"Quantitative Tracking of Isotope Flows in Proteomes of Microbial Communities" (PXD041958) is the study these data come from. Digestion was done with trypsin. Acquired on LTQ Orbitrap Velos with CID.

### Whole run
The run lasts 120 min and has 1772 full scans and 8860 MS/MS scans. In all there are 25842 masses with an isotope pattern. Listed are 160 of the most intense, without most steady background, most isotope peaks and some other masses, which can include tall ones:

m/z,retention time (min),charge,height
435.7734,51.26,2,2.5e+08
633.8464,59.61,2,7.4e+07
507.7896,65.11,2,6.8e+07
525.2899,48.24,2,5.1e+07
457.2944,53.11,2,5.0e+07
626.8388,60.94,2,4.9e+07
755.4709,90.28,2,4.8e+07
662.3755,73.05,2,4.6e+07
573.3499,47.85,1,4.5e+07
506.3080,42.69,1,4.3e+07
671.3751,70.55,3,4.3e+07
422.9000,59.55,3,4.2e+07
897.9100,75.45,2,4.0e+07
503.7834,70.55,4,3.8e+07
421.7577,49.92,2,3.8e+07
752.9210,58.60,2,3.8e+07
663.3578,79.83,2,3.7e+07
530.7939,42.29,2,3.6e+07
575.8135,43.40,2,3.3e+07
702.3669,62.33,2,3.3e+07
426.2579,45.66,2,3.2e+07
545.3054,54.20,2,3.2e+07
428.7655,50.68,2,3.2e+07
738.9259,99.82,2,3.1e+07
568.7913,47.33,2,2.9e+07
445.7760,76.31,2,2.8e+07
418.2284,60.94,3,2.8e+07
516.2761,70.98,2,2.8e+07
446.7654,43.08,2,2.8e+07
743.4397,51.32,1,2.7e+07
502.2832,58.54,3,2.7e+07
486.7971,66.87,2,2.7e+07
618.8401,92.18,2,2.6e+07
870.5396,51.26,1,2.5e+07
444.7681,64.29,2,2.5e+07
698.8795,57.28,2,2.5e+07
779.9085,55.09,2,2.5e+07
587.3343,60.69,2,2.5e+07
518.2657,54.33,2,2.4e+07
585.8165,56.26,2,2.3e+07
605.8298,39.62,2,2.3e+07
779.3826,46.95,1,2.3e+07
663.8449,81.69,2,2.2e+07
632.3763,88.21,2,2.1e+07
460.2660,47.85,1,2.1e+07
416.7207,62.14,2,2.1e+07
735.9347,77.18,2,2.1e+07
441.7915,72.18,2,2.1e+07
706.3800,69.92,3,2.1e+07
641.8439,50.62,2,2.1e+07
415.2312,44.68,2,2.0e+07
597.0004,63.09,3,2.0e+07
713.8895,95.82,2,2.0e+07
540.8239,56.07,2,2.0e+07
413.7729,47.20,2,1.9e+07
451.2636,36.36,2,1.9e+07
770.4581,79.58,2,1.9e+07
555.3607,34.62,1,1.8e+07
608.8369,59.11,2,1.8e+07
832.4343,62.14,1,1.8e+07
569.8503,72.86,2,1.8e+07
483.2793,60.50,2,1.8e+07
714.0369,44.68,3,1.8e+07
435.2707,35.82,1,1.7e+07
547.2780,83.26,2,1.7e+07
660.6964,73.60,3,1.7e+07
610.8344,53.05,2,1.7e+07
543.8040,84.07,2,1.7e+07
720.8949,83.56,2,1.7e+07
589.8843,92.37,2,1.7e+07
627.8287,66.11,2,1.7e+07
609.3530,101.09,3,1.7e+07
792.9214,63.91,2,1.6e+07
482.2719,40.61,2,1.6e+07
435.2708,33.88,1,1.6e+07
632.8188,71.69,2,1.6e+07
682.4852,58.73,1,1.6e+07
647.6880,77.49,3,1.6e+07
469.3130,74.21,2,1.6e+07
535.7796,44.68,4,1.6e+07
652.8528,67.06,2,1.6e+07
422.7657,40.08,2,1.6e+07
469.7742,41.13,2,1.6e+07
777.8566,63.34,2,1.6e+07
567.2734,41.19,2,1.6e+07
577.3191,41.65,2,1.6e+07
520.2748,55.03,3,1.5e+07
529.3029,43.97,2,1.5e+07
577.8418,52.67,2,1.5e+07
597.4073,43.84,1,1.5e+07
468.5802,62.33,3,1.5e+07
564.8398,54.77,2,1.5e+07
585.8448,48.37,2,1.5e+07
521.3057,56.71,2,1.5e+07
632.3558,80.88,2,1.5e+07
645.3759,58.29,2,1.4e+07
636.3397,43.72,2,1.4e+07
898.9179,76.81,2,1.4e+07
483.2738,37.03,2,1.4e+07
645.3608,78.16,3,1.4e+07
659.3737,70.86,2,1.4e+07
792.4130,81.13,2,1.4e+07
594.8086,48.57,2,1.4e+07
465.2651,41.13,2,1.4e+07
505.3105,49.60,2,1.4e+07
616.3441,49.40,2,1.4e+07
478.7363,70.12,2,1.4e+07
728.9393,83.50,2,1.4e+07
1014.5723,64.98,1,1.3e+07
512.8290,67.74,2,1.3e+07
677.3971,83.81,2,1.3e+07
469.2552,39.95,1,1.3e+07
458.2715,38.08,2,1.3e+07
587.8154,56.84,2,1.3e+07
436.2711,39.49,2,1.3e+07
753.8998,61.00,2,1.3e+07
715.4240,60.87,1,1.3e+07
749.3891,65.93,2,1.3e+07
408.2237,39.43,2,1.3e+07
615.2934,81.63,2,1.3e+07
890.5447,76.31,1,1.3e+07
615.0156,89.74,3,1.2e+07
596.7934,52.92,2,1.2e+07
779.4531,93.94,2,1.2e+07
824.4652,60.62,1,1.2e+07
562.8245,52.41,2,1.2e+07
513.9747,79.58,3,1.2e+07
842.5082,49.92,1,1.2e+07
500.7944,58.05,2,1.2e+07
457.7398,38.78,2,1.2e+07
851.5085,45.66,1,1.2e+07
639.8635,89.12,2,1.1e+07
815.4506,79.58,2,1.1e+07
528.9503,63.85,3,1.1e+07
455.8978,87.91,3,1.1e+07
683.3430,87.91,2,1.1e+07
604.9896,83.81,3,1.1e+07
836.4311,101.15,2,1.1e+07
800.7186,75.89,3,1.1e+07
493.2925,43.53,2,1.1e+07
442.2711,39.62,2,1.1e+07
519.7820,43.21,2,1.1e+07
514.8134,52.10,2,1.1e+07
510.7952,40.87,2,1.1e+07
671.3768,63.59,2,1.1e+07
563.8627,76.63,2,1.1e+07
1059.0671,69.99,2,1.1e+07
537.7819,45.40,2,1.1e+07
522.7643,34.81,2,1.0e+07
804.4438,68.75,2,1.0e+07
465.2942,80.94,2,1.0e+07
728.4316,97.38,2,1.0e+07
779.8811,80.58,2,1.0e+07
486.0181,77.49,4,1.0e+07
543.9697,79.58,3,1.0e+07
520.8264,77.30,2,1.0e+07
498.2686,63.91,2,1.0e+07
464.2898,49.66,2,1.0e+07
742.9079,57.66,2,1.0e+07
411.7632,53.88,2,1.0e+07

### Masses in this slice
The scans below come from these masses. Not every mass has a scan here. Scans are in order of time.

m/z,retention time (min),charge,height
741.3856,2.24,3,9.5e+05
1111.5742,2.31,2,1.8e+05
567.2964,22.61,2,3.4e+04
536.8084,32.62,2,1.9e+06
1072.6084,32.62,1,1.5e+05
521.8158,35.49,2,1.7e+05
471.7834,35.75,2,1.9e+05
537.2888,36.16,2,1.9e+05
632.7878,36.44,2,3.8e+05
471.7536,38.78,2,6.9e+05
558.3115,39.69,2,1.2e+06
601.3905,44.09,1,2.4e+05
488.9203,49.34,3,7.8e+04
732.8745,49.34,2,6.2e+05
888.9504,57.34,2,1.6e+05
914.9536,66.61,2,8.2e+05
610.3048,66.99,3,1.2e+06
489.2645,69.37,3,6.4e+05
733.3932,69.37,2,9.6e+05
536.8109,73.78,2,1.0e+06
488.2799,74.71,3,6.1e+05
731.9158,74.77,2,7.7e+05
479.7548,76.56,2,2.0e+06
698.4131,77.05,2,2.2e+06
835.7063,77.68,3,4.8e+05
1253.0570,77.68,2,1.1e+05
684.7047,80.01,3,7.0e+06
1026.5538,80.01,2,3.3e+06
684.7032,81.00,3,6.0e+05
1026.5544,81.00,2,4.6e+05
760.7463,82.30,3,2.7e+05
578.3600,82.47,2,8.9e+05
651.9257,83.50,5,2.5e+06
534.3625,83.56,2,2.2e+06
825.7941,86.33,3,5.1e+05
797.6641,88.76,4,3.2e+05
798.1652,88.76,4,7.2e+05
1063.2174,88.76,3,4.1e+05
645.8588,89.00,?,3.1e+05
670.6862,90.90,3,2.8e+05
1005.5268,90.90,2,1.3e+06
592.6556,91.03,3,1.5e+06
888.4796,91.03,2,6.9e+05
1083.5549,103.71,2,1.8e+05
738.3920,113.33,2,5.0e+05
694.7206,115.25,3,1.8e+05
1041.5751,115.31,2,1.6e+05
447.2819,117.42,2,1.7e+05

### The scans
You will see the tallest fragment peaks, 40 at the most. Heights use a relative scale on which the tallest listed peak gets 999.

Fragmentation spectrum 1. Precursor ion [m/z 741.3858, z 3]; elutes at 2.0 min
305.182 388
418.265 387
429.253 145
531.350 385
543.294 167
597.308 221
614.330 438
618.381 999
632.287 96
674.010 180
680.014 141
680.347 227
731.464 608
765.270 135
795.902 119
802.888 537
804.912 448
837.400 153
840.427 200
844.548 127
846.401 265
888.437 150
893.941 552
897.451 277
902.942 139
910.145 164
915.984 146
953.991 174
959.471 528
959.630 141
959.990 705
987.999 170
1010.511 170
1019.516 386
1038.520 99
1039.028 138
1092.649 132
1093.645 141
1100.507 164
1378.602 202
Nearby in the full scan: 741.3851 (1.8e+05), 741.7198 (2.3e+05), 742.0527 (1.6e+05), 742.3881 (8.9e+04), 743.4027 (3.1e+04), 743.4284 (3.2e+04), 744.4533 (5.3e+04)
Top candidate: AIMLNAPEEMYDIISLIGTK, probability 99%
Fragment ions: y3 = 305.182, y4 = 418.265, b4 = 429.253, y5 = 531.350, b5 = 543.294, b6-NH3 = 597.308, b6 = 614.330, y6 = 618.381, y18+++ = 680.014, y18+++ isotope = 680.347, y7 = 731.464, int(PEEMYD) = 765.270, y14-H2O++ = 795.902, y14++ = 804.912, b8 = 840.427, y8 = 844.548, y16++ = 897.451, y17++ = 953.991, y18-H2O++ = 1010.511, y18++ = 1019.516, b10 = 1100.507, b12 = 1378.602

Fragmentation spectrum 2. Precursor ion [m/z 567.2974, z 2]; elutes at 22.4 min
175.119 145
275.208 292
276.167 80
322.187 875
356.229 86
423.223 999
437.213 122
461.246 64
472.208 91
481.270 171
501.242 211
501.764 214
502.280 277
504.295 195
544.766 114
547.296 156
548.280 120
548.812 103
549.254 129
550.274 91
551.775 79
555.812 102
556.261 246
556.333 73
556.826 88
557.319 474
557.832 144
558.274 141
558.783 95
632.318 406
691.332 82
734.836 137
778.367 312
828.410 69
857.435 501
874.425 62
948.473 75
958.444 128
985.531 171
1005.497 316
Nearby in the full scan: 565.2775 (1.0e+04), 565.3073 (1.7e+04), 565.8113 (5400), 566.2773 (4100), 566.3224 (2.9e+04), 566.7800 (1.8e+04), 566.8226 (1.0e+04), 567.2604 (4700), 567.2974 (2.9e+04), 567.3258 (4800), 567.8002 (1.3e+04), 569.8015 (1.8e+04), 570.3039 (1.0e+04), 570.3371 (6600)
Top candidate: KGGISETGQTR, probability 99%
Fragment ions: y1 = 175.119, y2 = 276.167, b4 = 356.229, y4 = 461.246, p-NH3++ = 558.783, y6 = 691.332, y7 = 778.367, y8-NH3 = 874.425, y9 = 948.473, y10 = 1005.497

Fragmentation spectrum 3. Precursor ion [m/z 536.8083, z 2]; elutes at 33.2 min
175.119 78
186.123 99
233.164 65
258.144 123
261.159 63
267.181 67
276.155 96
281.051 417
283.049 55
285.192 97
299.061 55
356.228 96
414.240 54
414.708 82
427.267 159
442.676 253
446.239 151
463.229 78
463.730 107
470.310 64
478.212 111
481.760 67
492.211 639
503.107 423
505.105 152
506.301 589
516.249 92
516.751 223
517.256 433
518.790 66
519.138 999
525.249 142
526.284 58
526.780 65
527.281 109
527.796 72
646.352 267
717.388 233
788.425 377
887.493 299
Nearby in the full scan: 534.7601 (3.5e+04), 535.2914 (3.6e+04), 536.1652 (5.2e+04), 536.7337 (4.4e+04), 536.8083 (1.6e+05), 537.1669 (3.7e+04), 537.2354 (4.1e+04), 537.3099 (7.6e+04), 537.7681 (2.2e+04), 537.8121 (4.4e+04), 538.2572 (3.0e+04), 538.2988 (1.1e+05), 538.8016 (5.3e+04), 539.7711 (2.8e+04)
Top candidate: GKVAAGETIAR, probability 99%
Fragment ions: y1 = 175.119, b2 = 186.123, b3-H2O = 267.181, b3 = 285.192, b4 = 356.228, b5 = 427.267, y6 = 646.352, y7 = 717.388, y8 = 788.425, y9 = 887.493

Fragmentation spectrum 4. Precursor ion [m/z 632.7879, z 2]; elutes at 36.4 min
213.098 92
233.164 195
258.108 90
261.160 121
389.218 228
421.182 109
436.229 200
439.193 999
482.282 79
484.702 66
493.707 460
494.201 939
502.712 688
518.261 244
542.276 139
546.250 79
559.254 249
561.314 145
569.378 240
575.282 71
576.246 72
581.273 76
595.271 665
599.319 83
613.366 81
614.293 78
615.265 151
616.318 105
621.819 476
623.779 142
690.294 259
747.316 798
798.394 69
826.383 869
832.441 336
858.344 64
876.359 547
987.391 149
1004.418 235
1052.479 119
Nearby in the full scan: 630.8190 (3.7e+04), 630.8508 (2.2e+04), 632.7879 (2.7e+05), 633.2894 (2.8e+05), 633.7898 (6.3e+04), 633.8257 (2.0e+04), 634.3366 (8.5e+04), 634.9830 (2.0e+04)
Top candidate: FLQEGGGHPEHG, probability 99%
Fragment ions: y2 = 213.098, a2 = 233.164, int(QE) = 258.108, b2 = 261.160, b3 = 389.218, y4-H2O = 421.182, y4 = 439.193, y10-H2O++ = 493.707, y10-NH3++ = 494.201, y10++ = 502.712, b4 = 518.261, y11++ = 559.254, b5 = 575.282, y5 = 576.246, b11++ = 595.271, b6-H2O = 614.293, y6-H2O = 615.265, p-H2O++ = 623.779, y7 = 690.294, y8 = 747.316, a8 = 798.394, b8 = 826.383, y9-H2O = 858.344, y9 = 876.359, y10-NH3 = 987.391, y10 = 1004.418, b10 = 1052.479

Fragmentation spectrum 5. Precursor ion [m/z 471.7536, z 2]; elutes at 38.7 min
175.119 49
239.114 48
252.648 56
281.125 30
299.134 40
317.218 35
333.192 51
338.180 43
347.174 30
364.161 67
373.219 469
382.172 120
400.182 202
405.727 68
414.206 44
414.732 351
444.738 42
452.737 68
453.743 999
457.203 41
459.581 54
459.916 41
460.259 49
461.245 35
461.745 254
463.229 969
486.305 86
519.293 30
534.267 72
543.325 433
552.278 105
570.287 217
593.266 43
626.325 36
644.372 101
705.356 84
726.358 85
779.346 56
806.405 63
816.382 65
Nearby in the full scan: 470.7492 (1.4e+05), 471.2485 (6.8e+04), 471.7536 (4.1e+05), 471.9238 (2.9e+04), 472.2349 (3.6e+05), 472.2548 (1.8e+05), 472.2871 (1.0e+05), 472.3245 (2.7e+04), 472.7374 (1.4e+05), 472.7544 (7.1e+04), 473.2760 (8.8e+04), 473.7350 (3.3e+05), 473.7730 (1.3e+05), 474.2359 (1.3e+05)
Top candidate: GGPSTGLPTR, probability 99%
Fragment ions: y1 = 175.119, b4-H2O = 281.125, b4 = 299.134, y3 = 373.219, b5-H2O = 382.172, b5 = 400.182, y8-H2O++ = 405.727, y8++ = 414.732, b6 = 457.203, y4 = 486.305, y5 = 543.325, b7-H2O = 552.278, b7 = 570.287, y6 = 644.372

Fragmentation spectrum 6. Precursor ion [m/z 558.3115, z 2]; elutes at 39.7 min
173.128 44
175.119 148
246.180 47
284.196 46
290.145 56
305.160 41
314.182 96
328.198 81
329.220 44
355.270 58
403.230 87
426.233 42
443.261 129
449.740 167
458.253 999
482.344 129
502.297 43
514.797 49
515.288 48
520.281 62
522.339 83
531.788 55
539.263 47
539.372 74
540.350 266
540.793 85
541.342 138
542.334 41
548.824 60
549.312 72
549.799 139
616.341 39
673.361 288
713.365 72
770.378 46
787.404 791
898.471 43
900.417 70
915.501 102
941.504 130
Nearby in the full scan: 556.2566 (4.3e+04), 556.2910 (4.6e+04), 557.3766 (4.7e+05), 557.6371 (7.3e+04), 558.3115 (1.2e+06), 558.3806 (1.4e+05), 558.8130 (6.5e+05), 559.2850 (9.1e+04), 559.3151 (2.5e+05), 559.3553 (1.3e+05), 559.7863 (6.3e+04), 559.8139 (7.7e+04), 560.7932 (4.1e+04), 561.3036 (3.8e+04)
Top candidate: SLKNGNVIDR, probability 99%
Fragment ions: a2 = 173.128, y1 = 175.119, y2 = 290.145, b3 = 329.220, y3 = 403.230, b4-NH3 = 426.233, b4 = 443.261, y8-NH3++ = 449.740, y8++ = 458.253, y4 = 502.297, y9++ = 514.797, p-NH3++ = 549.799, y5 = 616.341, y6 = 673.361, y7-NH3 = 770.378, y7 = 787.404, y8-NH3 = 898.471, y8 = 915.501, b9 = 941.504

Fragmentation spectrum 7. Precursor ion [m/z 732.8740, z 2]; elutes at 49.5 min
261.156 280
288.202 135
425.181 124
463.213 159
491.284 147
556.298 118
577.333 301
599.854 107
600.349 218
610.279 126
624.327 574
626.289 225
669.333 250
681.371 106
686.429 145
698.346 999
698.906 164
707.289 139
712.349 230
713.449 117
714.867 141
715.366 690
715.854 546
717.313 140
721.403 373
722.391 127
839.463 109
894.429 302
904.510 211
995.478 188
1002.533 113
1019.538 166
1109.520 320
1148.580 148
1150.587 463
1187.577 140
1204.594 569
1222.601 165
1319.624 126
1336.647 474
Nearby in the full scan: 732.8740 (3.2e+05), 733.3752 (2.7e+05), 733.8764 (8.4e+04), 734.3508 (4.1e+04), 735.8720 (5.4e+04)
Top candidate: KNINTGINFSDNK, probability 99%
Fragment ions: y2 = 261.156, y4 = 463.213, y5 = 610.279, y8 = 894.429, y9 = 995.478, b9 = 1002.533, y10 = 1109.520, b11-NH3 = 1187.577, b11 = 1204.594, y11 = 1222.601, y12-NH3 = 1319.624, y12 = 1336.647

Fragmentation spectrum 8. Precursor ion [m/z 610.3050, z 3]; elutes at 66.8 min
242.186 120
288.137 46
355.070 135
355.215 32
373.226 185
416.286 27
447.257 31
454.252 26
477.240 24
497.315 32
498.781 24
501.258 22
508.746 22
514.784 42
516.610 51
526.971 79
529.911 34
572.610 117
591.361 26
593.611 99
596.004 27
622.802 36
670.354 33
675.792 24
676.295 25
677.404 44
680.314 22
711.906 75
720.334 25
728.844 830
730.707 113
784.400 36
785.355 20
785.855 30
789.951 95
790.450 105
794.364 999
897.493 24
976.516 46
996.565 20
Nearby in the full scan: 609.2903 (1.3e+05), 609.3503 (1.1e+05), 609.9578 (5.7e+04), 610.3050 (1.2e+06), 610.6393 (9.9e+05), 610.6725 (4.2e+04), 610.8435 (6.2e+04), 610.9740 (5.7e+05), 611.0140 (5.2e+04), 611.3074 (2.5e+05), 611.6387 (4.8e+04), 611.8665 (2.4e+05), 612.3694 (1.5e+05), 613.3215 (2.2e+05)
Top candidate: IKMPDLN(+0.98)AYDVNHAAR, probability 80%; or IKMPDLNAYDVN(+0.98)HAAR, probability 10%
Fragment ions, taking the likeliest candidate: b2 = 242.186, b3-H2O = 355.215, b3 = 373.226, y4 = 454.252, y9++ = 508.746, y14+++ = 529.911, y15+++ = 572.610, y11++ = 622.802, y12++ = 680.314, y13-NH3++ = 720.334, y13++ = 728.844, y14-H2O++ = 785.355, y14-NH3++ = 785.855, y14++ = 794.364

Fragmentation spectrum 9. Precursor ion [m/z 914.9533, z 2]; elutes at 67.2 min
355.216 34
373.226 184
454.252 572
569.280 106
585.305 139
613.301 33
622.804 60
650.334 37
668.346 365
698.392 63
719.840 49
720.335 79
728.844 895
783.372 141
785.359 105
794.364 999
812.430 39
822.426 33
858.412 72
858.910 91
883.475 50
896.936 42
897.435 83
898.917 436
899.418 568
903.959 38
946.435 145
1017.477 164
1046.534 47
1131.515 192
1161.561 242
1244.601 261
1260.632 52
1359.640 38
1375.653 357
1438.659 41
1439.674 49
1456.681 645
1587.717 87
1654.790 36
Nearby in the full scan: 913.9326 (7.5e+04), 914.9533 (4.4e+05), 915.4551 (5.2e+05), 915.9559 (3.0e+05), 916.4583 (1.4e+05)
Top candidate: IKMPDLNAYDVN(+0.98)HAAR, probability 99%
Fragment ions: b3-H2O = 355.216, b3 = 373.226, y4 = 454.252, y5 = 569.280, b5 = 585.305, y11++ = 622.804, y6 = 668.346, b6 = 698.392, y13-H2O++ = 719.840, y13-NH3++ = 720.335, y13++ = 728.844, y7 = 783.372, y14-H2O++ = 785.359, y14++ = 794.364, b7 = 812.430, y15++ = 858.412, y15++ isotope = 858.910, b8 = 883.475, y8 = 946.435, y9 = 1017.477, b9 = 1046.534, y10 = 1131.515, b10 = 1161.561, y11 = 1244.601, b11 = 1260.632, y12 = 1359.640, b12 = 1375.653, y13-H2O = 1438.659, y13-H2O isotope = 1439.674, y13 = 1456.681, y14 = 1587.717, b15 = 1654.790

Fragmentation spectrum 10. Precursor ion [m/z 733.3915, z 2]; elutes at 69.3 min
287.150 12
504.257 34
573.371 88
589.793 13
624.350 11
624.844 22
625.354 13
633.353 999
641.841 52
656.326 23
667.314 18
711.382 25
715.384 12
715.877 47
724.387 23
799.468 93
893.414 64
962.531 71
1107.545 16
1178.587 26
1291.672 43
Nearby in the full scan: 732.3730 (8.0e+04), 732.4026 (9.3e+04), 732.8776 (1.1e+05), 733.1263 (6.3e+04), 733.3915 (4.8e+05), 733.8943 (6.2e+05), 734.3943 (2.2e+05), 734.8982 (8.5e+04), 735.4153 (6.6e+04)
Top candidate: AEFRYPETLALR, probability 99%
Fragment ions: b4 = 504.257, y5 = 573.371, b10++ = 589.793, y10-H2O++ = 624.350, y10-NH3++ = 624.844, int(PETLAL) = 625.354, y10++ = 633.353, b5 = 667.314, p-H2O++ = 724.387, y7 = 799.468, b7 = 893.414, y8 = 962.531, b9 = 1107.545, b10 = 1178.587, b11 = 1291.672

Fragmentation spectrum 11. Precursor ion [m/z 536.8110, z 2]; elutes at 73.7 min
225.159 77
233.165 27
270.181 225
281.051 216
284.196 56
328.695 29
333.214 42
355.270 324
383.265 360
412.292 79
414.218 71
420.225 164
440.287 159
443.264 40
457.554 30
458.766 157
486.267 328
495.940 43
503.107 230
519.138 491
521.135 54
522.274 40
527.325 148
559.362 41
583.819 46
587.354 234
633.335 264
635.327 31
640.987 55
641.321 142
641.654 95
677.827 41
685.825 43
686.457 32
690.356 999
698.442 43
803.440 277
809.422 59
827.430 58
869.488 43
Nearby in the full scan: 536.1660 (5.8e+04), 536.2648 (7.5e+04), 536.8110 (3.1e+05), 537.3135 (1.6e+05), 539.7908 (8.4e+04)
Top candidate: VGLLGFPNAGK, probability 95%
Fragment ions: b3 = 270.181, int(GLL) = 284.196, a4 = 355.270, b4 = 383.265, a5 = 412.292, b5 = 440.287, y9++ = 458.766, y5 = 486.267, a6 = 559.362, b6 = 587.354, y6 = 633.335, y7 = 690.356, y8 = 803.440, b9 = 869.488

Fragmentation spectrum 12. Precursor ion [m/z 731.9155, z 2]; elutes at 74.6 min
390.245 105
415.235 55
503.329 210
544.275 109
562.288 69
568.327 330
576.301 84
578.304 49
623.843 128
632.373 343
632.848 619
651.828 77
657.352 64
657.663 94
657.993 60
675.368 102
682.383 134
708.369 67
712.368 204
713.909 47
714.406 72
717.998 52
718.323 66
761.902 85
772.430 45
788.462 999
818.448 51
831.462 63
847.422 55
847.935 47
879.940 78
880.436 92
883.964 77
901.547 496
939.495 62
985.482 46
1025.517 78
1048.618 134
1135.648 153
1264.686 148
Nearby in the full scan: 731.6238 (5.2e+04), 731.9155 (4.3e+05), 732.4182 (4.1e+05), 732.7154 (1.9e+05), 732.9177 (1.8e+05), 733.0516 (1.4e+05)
Top candidate: VVESFLGVELSKR, probability 99%
Fragment ions: y3 = 390.245, y4 = 503.329, b5-H2O = 544.275, b5 = 562.288, y10++ = 568.327, y11-H2O++ = 623.843, y5 = 632.373, y11++ = 632.848, b6 = 675.368, y12++ = 682.383, y7 = 788.462, b8 = 831.462, y8 = 901.547, y9 = 1048.618, y10 = 1135.648, y11 = 1264.686

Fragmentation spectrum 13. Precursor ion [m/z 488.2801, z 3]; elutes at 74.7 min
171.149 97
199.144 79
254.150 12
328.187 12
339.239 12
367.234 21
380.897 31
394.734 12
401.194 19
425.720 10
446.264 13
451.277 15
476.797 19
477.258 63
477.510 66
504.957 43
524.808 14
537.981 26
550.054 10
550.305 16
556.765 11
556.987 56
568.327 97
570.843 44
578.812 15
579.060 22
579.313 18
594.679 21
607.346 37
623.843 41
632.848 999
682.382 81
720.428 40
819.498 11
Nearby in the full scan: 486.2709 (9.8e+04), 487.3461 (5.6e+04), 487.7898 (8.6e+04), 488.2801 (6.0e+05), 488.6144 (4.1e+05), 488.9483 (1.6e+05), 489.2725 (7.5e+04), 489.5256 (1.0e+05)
The same neutral mass as scan 12, at another charge and at about the same time. Recurring here: scan 12's y10++, y11++ and y12++.
Top candidate: VVESFLGVELSKR, probability 99%
Fragment ions: a2 = 171.149, b2 = 199.144, b3 = 328.187, y7++ = 394.734, y8++ = 451.277, y9++ = 524.808, y10++ = 568.327, y11-H2O++ = 623.843, y11++ = 632.848, y12++ = 682.382

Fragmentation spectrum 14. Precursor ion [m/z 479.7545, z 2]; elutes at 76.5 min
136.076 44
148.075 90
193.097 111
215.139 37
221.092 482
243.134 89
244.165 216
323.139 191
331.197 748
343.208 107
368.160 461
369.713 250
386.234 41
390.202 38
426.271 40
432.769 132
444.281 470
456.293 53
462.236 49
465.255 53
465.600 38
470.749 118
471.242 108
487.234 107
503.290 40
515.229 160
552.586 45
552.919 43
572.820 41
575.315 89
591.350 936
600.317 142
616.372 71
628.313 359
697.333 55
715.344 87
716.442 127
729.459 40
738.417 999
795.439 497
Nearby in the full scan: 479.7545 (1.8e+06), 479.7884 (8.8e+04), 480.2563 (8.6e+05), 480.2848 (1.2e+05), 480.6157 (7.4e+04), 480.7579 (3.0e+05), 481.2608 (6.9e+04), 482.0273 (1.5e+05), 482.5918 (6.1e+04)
Top candidate: YGFFLSPK, probability 99%
Fragment ions: Imm-Y = 136.076, a2 = 193.097, b2 = 221.092, y2 = 244.165, y3 = 331.197, b3 = 368.160, y6++ = 369.713, y4-H2O = 426.271, y4 = 444.281, p-H2O++ = 470.749, p-NH3++ = 471.242, a4 = 487.234, b4 = 515.229, y5 = 591.350, a5 = 600.317, b5 = 628.313, b6-H2O = 697.333, b6 = 715.344, y6 = 738.417, y7 = 795.439

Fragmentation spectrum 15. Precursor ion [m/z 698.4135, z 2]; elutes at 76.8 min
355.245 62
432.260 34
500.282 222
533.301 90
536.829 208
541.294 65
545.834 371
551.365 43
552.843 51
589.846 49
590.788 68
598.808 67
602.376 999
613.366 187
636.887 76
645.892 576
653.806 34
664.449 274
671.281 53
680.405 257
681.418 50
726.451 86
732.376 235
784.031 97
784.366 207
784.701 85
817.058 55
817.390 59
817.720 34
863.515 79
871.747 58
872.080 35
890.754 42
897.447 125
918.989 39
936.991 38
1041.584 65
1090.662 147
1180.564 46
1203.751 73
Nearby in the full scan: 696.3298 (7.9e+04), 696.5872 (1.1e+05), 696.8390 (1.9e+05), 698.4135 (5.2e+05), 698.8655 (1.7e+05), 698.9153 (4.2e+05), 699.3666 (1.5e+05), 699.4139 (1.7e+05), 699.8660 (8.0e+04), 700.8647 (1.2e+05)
Top candidate: VVRPVLPESLISS, probability 99%
Fragment ions: b3 = 355.245, b10-H2O++ = 536.829, b10++ = 545.834, b5 = 551.365, b11++ = 602.376, b12-H2O++ = 636.887, b12++ = 645.892, b6 = 664.449, y7 = 732.376, y10 = 1041.584, b10 = 1090.662, b11 = 1203.751

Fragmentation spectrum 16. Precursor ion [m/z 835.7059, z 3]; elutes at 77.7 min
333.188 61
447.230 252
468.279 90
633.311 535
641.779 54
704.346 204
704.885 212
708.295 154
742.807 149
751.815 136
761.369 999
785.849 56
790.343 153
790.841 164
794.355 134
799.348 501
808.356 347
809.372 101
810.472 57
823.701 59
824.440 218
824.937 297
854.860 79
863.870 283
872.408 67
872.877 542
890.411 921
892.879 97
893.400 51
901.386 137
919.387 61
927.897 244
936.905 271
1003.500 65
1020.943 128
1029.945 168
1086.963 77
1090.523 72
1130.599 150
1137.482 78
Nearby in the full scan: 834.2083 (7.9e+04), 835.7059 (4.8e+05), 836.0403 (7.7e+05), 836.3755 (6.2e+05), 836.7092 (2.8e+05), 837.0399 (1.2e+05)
Top candidate: YGTGSNFSHYSVDSIEGAWNTGR, probability 90%
Fragment ions: y3 = 333.188, y4 = 447.230, y5 = 633.311, b12-H2O++ = 641.779, y6 = 704.346, b13++ = 708.295, b14-H2O++ = 742.807, b14++ = 751.815, y7 = 761.369, b15-H2O++ = 799.348, b15++ = 808.356, b16-H2O++ = 863.870, y8-H2O = 872.408, b16++ = 872.877, y8 = 890.411, b17-NH3++ = 892.879, b17++ = 901.386, b18-H2O++ = 927.897, b18++ = 936.905, y9 = 1003.500, b19-H2O++ = 1020.943, b19++ = 1029.945, b20++ = 1086.963, y10 = 1090.523, b21++ = 1137.482

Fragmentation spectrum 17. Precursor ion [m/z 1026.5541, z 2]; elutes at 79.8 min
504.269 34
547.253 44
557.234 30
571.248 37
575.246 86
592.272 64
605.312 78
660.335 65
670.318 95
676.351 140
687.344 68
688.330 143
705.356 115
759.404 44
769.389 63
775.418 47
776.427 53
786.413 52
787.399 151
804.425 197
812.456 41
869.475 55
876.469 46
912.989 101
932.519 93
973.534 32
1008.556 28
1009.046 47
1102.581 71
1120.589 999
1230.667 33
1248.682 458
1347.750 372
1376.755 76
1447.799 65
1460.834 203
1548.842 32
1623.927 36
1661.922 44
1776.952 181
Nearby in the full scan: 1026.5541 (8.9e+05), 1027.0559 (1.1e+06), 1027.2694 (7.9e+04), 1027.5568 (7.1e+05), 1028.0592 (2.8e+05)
Top candidate: AGVSNYIVKPFTVATLDEK, probability 99%
Fragment ions: y4 = 504.269, b6-NH3 = 575.246, b6 = 592.272, y5 = 605.312, y6 = 676.351, b7-H2O = 687.344, b7-NH3 = 688.330, b7 = 705.356, y7 = 775.418, a8 = 776.427, b8-H2O = 786.413, b8-NH3 = 787.399, b8 = 804.425, y14++ = 812.456, y15++ = 869.475, y8 = 876.469, y16++ = 912.989, b9 = 932.519, y10-H2O = 1102.581, y10 = 1120.589, y11-H2O = 1230.667, y11 = 1248.682, y12 = 1347.750, b13 = 1376.755, b14 = 1447.799, y13 = 1460.834, b15 = 1548.842, b16 = 1661.922, b17 = 1776.952

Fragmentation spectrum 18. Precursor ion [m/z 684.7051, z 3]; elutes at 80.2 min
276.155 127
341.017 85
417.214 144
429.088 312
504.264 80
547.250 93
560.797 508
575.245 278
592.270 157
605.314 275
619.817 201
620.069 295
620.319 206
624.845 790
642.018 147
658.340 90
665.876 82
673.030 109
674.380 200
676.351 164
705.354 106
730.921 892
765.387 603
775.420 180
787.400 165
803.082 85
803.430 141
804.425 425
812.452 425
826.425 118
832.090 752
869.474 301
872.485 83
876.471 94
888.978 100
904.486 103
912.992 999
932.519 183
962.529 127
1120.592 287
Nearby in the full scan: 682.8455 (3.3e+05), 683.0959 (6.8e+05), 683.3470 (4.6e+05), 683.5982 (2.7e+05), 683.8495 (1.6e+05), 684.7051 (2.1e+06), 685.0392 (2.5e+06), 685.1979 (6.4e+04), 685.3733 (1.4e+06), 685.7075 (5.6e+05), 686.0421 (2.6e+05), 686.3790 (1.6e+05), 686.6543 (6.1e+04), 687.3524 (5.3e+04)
Same neutral mass as scan 17, at another charge and at about the same time. The peaks in common include scan 17's y5, y6, y7, y8, y10, y14++, y15++ and y16++.
Top candidate: AGVSNYIVKPFTVATLDEK, probability 99%
Fragment ions: y2 = 276.155, y4 = 504.264, y10++ = 560.797, b6-NH3 = 575.245, b6 = 592.270, y5 = 605.314, y11++ = 624.845, y17+++ = 642.018, y6-H2O = 658.340, y12++ = 674.380, y6 = 676.351, b7 = 705.354, y13++ = 730.921, y7 = 775.420, b8-NH3 = 787.400, b8 = 804.425, y14++ = 812.452, y15++ = 869.474, y8 = 876.471, b17++ = 888.978, y16-NH3++ = 904.486, y16++ = 912.992, b9 = 932.519, y17++ = 962.529, y10 = 1120.592

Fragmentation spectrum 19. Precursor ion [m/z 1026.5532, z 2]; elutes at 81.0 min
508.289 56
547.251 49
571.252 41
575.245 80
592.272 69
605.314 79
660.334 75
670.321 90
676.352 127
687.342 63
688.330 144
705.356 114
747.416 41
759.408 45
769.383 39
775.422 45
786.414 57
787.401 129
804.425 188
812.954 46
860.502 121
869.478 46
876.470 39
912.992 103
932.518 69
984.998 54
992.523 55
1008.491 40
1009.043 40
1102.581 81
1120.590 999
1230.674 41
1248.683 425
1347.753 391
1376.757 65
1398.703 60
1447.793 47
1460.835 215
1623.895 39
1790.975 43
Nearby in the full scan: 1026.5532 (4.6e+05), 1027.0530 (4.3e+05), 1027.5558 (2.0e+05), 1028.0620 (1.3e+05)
The same neutral mass as scan 18, in a different charge state. Shared peaks include that scan's b9, y5, y6, y7, y8, y10, y15++ and y16++.
Top candidate: AGVSNYIVKPFTVATLDEK, probability 99%
Fragment ions: b6-NH3 = 575.245, b6 = 592.272, y5 = 605.314, y6 = 676.352, b7-H2O = 687.342, b7-NH3 = 688.330, b7 = 705.356, y7 = 775.422, b8-H2O = 786.414, b8-NH3 = 787.401, b8 = 804.425, y15++ = 869.478, y8 = 876.470, y16++ = 912.992, b9 = 932.518, y10-H2O = 1102.581, y10 = 1120.590, y11-H2O = 1230.674, y11 = 1248.683, y12 = 1347.753, b13 = 1376.757, b14 = 1447.793, y13 = 1460.835, y14 = 1623.895

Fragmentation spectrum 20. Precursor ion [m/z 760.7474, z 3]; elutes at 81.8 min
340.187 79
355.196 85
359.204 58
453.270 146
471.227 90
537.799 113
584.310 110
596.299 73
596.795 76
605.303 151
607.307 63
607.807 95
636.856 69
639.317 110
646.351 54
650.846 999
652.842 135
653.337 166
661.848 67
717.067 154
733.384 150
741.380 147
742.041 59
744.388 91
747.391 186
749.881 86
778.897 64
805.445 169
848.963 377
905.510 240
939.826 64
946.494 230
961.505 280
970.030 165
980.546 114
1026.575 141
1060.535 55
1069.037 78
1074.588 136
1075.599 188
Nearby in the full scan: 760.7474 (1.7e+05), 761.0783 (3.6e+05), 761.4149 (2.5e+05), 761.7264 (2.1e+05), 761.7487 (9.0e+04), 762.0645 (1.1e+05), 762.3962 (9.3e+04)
Top candidate: MPLELSVPIPEKGGVSVEVGSR, probability 90%
Fragment ions: int(PLE) = 340.187, int(PEK) = 355.196, int(PLEL) = 453.270, b4 = 471.227, y11++ = 537.799, b5 = 584.310, y6 = 646.351, y13++ = 650.846, b6-H2O = 653.337, y21+++ = 717.067, y7 = 733.384, y16++ = 805.445, y17++ = 848.963, y18++ = 905.510, y10 = 946.494, y19++ = 970.030, b9 = 980.546, y20++ = 1026.575, y11 = 1074.588

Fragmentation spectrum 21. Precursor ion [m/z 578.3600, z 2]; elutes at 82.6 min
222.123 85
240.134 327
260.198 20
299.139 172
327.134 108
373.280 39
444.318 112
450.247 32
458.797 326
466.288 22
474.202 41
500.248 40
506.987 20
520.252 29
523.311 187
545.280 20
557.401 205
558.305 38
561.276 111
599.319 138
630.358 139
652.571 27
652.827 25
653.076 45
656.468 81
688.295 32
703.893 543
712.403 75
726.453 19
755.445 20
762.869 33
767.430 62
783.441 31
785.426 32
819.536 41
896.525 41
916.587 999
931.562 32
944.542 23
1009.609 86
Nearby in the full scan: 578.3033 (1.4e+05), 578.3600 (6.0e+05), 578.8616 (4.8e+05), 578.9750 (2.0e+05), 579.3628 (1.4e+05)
Top candidate: (-17.03)-QKPYVLALIK, probability 99%
Fragment ions: b2-H2O = 222.123, b2 = 240.134, y2 = 260.198, y3 = 373.280, y4 = 444.318, y8++ = 458.797, b4 = 500.248, y5 = 557.401, b5 = 599.319, y6 = 656.468, b6 = 712.403, a7 = 755.445, b7 = 783.441, y7 = 819.536, b8 = 896.525, y8 = 916.587, b9 = 1009.609

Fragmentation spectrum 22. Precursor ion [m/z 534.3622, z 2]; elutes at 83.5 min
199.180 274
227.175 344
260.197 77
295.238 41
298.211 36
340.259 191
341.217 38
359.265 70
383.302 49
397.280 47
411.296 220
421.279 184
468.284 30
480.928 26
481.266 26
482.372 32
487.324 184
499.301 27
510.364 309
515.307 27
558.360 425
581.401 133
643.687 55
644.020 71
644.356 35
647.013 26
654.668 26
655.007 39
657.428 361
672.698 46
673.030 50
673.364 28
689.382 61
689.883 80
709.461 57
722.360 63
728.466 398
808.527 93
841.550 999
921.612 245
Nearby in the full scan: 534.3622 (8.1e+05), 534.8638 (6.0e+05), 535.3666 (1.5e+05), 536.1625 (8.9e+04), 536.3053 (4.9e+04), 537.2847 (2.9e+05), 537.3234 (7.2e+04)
Top candidate: ILLAVAQVLK, probability 99%
Fragment ions: a2 = 199.180, b2 = 227.175, y2 = 260.197, int(LLA) = 298.211, b3 = 340.259, int(QVL) = 341.217, y3 = 359.265, a4 = 383.302, int(LLAV) = 397.280, b4 = 411.296, y8++ = 421.279, a5 = 482.372, y4 = 487.324, b5 = 510.364, y5 = 558.360, b6 = 581.401, y6 = 657.428, b7 = 709.461, y7 = 728.466, b8 = 808.527, y8 = 841.550, b9 = 921.612

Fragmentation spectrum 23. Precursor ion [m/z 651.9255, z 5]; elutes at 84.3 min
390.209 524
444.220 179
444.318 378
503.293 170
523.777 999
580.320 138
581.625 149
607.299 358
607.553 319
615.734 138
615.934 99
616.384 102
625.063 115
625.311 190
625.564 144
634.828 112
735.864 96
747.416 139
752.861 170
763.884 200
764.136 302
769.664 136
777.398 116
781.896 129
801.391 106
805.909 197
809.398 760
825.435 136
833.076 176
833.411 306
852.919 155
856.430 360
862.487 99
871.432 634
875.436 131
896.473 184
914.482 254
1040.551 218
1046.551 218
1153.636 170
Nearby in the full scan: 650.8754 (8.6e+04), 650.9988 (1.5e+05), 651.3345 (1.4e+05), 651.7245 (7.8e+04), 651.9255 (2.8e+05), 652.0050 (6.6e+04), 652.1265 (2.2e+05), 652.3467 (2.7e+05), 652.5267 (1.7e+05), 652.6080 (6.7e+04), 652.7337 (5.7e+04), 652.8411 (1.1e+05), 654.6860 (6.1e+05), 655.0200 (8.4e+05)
Top candidate: none found

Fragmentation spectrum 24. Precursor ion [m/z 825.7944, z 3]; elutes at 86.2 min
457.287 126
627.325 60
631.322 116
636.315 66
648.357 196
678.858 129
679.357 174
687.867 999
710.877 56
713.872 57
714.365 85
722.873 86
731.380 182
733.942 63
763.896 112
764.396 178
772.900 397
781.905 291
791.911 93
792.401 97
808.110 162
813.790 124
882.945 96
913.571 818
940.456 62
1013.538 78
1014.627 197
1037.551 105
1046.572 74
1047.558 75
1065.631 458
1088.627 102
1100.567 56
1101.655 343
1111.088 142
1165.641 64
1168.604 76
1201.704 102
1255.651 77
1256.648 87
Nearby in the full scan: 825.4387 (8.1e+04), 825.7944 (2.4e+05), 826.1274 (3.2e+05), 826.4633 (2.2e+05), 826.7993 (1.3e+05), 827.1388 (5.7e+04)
Top candidate: KVTLEYGGEVANLSTPSLTIAALK, probability 60%
Fragment ions: y9++ = 457.287, b12++ = 631.322, b13-H2O++ = 678.858, b13-NH3++ = 679.357, b13++ = 687.867, b14-NH3++ = 722.873, b14++ = 731.380, b15-H2O++ = 772.900, b15++ = 781.905, y9 = 913.571, y10 = 1014.627, b20++ = 1037.551, y11 = 1101.655, y23-NH3++ = 1165.641

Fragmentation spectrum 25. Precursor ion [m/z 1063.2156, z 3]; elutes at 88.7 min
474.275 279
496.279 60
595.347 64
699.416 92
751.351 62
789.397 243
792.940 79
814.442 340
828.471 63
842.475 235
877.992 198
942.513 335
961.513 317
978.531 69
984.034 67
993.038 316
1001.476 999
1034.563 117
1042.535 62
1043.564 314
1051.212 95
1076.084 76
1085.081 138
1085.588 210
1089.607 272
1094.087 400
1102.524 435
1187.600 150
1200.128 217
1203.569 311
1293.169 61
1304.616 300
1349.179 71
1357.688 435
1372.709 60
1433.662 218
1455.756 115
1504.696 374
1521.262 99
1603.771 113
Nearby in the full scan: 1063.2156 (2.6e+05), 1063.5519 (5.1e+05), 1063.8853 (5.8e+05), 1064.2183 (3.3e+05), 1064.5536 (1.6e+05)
Top candidate: TLSQIRDFKPGEVLVAETTTPDWEPVMK, probability 99%
Fragment ions: y4 = 474.275, int(PGEVL) = 496.279, int(PGEVLV) = 595.347, b6 = 699.416, y6 = 789.397, b14++ = 792.940, b7 = 814.442, b15++ = 842.475, b16++ = 877.992, b17++ = 942.513, b8 = 961.513, b18-H2O++ = 984.034, b18++ = 993.038, y8 = 1001.476, b19-H2O++ = 1034.563, b19++ = 1043.564, b20-H2O++ = 1085.081, b20-H2O++ isotope = 1085.588, b9 = 1089.607, b20++ = 1094.087, y9 = 1102.524, y21++ = 1187.600, b22++ = 1200.128, y10 = 1203.569, b23++ = 1293.169, y11 = 1304.616, b24-NH3++ = 1349.179, b24++ = 1357.688, y12 = 1433.662, b26++ = 1455.756, y13 = 1504.696, b27++ = 1521.262, y14 = 1603.771

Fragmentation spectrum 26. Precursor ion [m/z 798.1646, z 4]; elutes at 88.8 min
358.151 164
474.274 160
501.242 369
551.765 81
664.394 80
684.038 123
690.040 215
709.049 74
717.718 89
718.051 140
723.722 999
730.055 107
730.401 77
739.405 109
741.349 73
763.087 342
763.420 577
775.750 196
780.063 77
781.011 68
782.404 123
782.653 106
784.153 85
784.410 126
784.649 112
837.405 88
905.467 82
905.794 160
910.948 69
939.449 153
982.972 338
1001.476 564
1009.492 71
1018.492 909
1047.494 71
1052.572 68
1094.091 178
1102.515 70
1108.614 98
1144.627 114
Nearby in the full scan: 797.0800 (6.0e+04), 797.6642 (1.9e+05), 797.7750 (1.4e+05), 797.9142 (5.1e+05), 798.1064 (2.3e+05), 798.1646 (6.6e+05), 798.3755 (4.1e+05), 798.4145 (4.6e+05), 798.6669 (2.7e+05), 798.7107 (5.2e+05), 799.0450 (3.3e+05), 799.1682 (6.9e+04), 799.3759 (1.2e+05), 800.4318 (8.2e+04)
Top candidate: TLSQIRDFKPGEVLVAETTTPDWEPVMK with an M+2 precursor, probability 60%
Fragment ions: y4 = 474.274, y8++ = 501.242, y9++ = 551.765, b24+++ = 905.467, b24+++ isotope = 905.794, y8 = 1001.476, b20++ = 1094.091, y9 = 1102.515

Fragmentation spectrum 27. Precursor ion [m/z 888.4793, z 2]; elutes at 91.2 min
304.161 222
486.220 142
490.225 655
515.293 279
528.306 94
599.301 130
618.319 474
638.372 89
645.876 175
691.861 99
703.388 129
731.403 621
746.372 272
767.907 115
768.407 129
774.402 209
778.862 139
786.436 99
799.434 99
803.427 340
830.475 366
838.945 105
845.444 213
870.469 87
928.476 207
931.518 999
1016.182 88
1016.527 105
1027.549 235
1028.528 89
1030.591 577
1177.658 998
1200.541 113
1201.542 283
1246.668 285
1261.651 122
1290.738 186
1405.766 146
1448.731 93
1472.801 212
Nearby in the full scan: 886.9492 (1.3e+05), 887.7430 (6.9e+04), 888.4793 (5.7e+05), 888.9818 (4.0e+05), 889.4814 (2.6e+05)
Top candidate: VAAEDIFVTVLKGQ(+0.98)ER, probability 98%
Fragment ions: y2 = 304.161, b5 = 486.220, y4 = 490.225, b6 = 599.301, y5 = 618.319, y11++ = 645.876, y12++ = 703.388, y6 = 731.403, b7 = 746.372, y13++ = 767.907, y13++ isotope = 768.407, y14++ = 803.427, y7 = 830.475, y15++ = 838.945, b8 = 845.444, b9-H2O = 928.476, y8 = 931.518, b10-H2O = 1027.549, y9 = 1030.591, y10 = 1177.658, y11 = 1290.738, y12 = 1405.766, b14 = 1472.801

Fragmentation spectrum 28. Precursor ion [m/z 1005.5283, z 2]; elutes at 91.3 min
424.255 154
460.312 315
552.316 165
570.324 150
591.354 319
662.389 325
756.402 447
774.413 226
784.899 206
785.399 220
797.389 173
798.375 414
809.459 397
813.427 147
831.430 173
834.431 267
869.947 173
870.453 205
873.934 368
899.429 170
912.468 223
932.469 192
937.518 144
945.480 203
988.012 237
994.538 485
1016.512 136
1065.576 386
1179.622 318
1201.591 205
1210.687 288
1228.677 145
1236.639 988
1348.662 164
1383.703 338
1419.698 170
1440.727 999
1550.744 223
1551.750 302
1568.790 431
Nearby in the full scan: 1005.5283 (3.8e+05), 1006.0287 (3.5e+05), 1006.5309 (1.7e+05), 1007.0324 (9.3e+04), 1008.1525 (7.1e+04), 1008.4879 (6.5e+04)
Top candidate: ATVAVQGFGNAGQFAMTLVK, probability 99%
Fragment ions: b5-H2O = 424.255, y4 = 460.312, b6-H2O = 552.316, b6 = 570.324, y5 = 591.354, y6 = 662.389, b8-H2O = 756.402, b8 = 774.413, y15++ = 784.899, y15++ isotope = 785.399, y7 = 809.459, b9-H2O = 813.427, b9 = 831.430, y16++ = 834.431, y17++ = 869.947, y17++ isotope = 870.453, y8 = 937.518, b10 = 945.480, y9 = 994.538, b11 = 1016.512, y10 = 1065.576, y11 = 1179.622, b13 = 1201.591, y12 = 1236.639, b14 = 1348.662, y13 = 1383.703, b15 = 1419.698, y14 = 1440.727, b16 = 1550.744, y15-NH3 = 1551.750, y15 = 1568.790

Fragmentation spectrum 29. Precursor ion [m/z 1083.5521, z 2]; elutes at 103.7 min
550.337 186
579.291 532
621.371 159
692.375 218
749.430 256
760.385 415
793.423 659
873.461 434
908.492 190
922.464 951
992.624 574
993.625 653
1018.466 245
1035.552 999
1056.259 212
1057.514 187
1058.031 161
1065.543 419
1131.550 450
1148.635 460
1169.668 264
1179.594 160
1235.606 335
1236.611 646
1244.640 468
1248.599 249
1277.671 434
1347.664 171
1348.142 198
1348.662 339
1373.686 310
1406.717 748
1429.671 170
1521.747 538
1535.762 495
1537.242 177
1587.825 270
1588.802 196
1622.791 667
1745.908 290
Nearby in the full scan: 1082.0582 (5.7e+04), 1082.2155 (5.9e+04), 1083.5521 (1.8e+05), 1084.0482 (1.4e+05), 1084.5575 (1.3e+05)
Top candidate: GKGSTLTDEEIIETISSMVR, probability 99%
Fragment ions: y5 = 579.291, y6 = 692.375, b8 = 760.385, y7 = 793.423, y8 = 922.464, b10 = 1018.466, y9 = 1035.552, b11 = 1131.550, y10 = 1148.635, b12 = 1244.640, y11 = 1277.671, b13 = 1373.686, y12 = 1406.717, y13 = 1521.747, y14 = 1622.791

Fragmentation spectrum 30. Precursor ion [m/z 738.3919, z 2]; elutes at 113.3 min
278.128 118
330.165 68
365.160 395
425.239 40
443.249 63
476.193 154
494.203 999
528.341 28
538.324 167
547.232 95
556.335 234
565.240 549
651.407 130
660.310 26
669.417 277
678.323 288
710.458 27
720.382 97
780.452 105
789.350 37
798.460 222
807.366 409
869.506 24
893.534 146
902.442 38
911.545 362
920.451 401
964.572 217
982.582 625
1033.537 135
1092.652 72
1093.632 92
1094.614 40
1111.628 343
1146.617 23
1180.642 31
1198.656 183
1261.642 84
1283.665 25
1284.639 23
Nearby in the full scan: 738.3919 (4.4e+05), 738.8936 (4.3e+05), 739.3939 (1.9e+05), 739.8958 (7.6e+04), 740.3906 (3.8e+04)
Top candidate: TLDLLLELAESCR, probability 99%
Fragment ions: y2 = 278.128, b3 = 330.165, y3 = 365.160, b4-H2O = 425.239, b4 = 443.249, y4-H2O = 476.193, y4 = 494.203, a5 = 528.341, b5-H2O = 538.324, y5-H2O = 547.232, b5 = 556.335, y5 = 565.240, b6-H2O = 651.407, y6-H2O = 660.310, b6 = 669.417, y6 = 678.323, b7-H2O = 780.452, y7-H2O = 789.350, b7 = 798.460, y7 = 807.366, b8-H2O = 893.534, y8-H2O = 902.442, b8 = 911.545, y8 = 920.451, b9-H2O = 964.572, b9 = 982.582, y9 = 1033.537, b10 = 1111.628, y10 = 1146.617, b11-H2O = 1180.642, b11 = 1198.656, y11 = 1261.642, b12-H2O = 1283.665

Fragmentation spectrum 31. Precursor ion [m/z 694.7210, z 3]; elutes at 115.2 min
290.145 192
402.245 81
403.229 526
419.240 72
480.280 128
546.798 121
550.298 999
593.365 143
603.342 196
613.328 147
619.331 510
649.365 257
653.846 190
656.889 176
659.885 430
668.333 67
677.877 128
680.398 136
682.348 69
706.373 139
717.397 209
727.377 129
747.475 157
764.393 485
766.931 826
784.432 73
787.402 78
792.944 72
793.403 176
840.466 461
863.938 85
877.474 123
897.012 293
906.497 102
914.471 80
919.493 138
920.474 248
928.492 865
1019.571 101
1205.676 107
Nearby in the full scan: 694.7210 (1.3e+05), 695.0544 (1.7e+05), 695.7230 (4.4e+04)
Top candidate: ILPPVNLSIEEIDVFIDR, probability 90%
Fragment ions: y2 = 290.145, y3 = 403.229, y4 = 550.298, y16+++ = 619.331, y5 = 649.365, b7 = 747.475, y6 = 764.393, y7 = 877.474, y16-H2O++ = 919.493, y16++ = 928.492, b11 = 1205.676

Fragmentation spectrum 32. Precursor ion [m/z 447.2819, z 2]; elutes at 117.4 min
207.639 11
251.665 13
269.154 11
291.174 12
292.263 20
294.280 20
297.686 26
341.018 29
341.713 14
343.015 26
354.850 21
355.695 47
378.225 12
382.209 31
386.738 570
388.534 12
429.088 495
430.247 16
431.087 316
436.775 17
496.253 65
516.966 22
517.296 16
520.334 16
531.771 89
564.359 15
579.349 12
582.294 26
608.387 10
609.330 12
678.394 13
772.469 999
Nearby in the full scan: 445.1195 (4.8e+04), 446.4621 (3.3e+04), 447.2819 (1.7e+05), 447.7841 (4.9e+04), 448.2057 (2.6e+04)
Top candidate: no confident match

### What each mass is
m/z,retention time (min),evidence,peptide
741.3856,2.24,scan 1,AIMLNAPEEMYDIISLIGTK
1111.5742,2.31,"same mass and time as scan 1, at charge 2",AIMLNAPEEMYDIISLIGTK
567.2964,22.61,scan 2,KGGISETGQTR
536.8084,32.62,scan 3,GKVAAGETIAR
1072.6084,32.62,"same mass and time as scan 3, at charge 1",GKVAAGETIAR
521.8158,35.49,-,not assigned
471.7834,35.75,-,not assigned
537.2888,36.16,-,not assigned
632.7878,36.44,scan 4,FLQEGGGHPEHG
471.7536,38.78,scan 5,GGPSTGLPTR
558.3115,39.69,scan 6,SLKNGNVIDR
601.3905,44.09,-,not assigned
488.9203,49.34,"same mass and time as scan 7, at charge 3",KNINTGINFSDNK
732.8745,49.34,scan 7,KNINTGINFSDNK
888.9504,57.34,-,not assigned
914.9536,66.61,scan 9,IKMPDLNAYDVN(+0.98)HAAR
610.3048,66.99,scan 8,IKMPDLN(+0.98)AYDVNHAAR (site uncertain)
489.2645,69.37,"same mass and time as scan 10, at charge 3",AEFRYPETLALR
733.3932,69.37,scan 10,AEFRYPETLALR
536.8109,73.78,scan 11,VGLLGFPNAGK
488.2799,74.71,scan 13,VVESFLGVELSKR
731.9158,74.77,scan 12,VVESFLGVELSKR
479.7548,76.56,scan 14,YGFFLSPK
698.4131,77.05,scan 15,VVRPVLPESLISS
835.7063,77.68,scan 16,YGTGSNFSHYSVDSIEGAWNTGR
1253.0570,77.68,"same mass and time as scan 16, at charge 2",YGTGSNFSHYSVDSIEGAWNTGR
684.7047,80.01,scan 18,AGVSNYIVKPFTVATLDEK
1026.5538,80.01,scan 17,AGVSNYIVKPFTVATLDEK
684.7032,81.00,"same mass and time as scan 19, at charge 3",AGVSNYIVKPFTVATLDEK
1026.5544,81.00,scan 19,AGVSNYIVKPFTVATLDEK
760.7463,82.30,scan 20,MPLELSVPIPEKGGVSVEVGSR
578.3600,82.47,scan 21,(-17.03)-QKPYVLALIK
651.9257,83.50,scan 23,not assigned
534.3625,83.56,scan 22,ILLAVAQVLK
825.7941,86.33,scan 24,KVTLEYGGEVANLSTPSLTIAALK (uncertain)
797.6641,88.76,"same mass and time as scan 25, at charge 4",TLSQIRDFKPGEVLVAETTTPDWEPVMK
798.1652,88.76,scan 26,TLSQIRDFKPGEVLVAETTTPDWEPVMK with an M+2 precursor (uncertain)
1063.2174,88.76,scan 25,TLSQIRDFKPGEVLVAETTTPDWEPVMK
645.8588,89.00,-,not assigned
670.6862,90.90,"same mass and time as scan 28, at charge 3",ATVAVQGFGNAGQFAMTLVK
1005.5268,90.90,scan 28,ATVAVQGFGNAGQFAMTLVK
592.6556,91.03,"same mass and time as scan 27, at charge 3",VAAEDIFVTVLKGQ(+0.98)ER
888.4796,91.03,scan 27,VAAEDIFVTVLKGQ(+0.98)ER
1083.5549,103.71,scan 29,GKGSTLTDEEIIETISSMVR
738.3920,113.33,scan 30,TLDLLLELAESCR
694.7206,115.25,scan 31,ILPPVNLSIEEIDVFIDR
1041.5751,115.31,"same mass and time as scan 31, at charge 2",ILPPVNLSIEEIDVFIDR
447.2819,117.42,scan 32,not assigned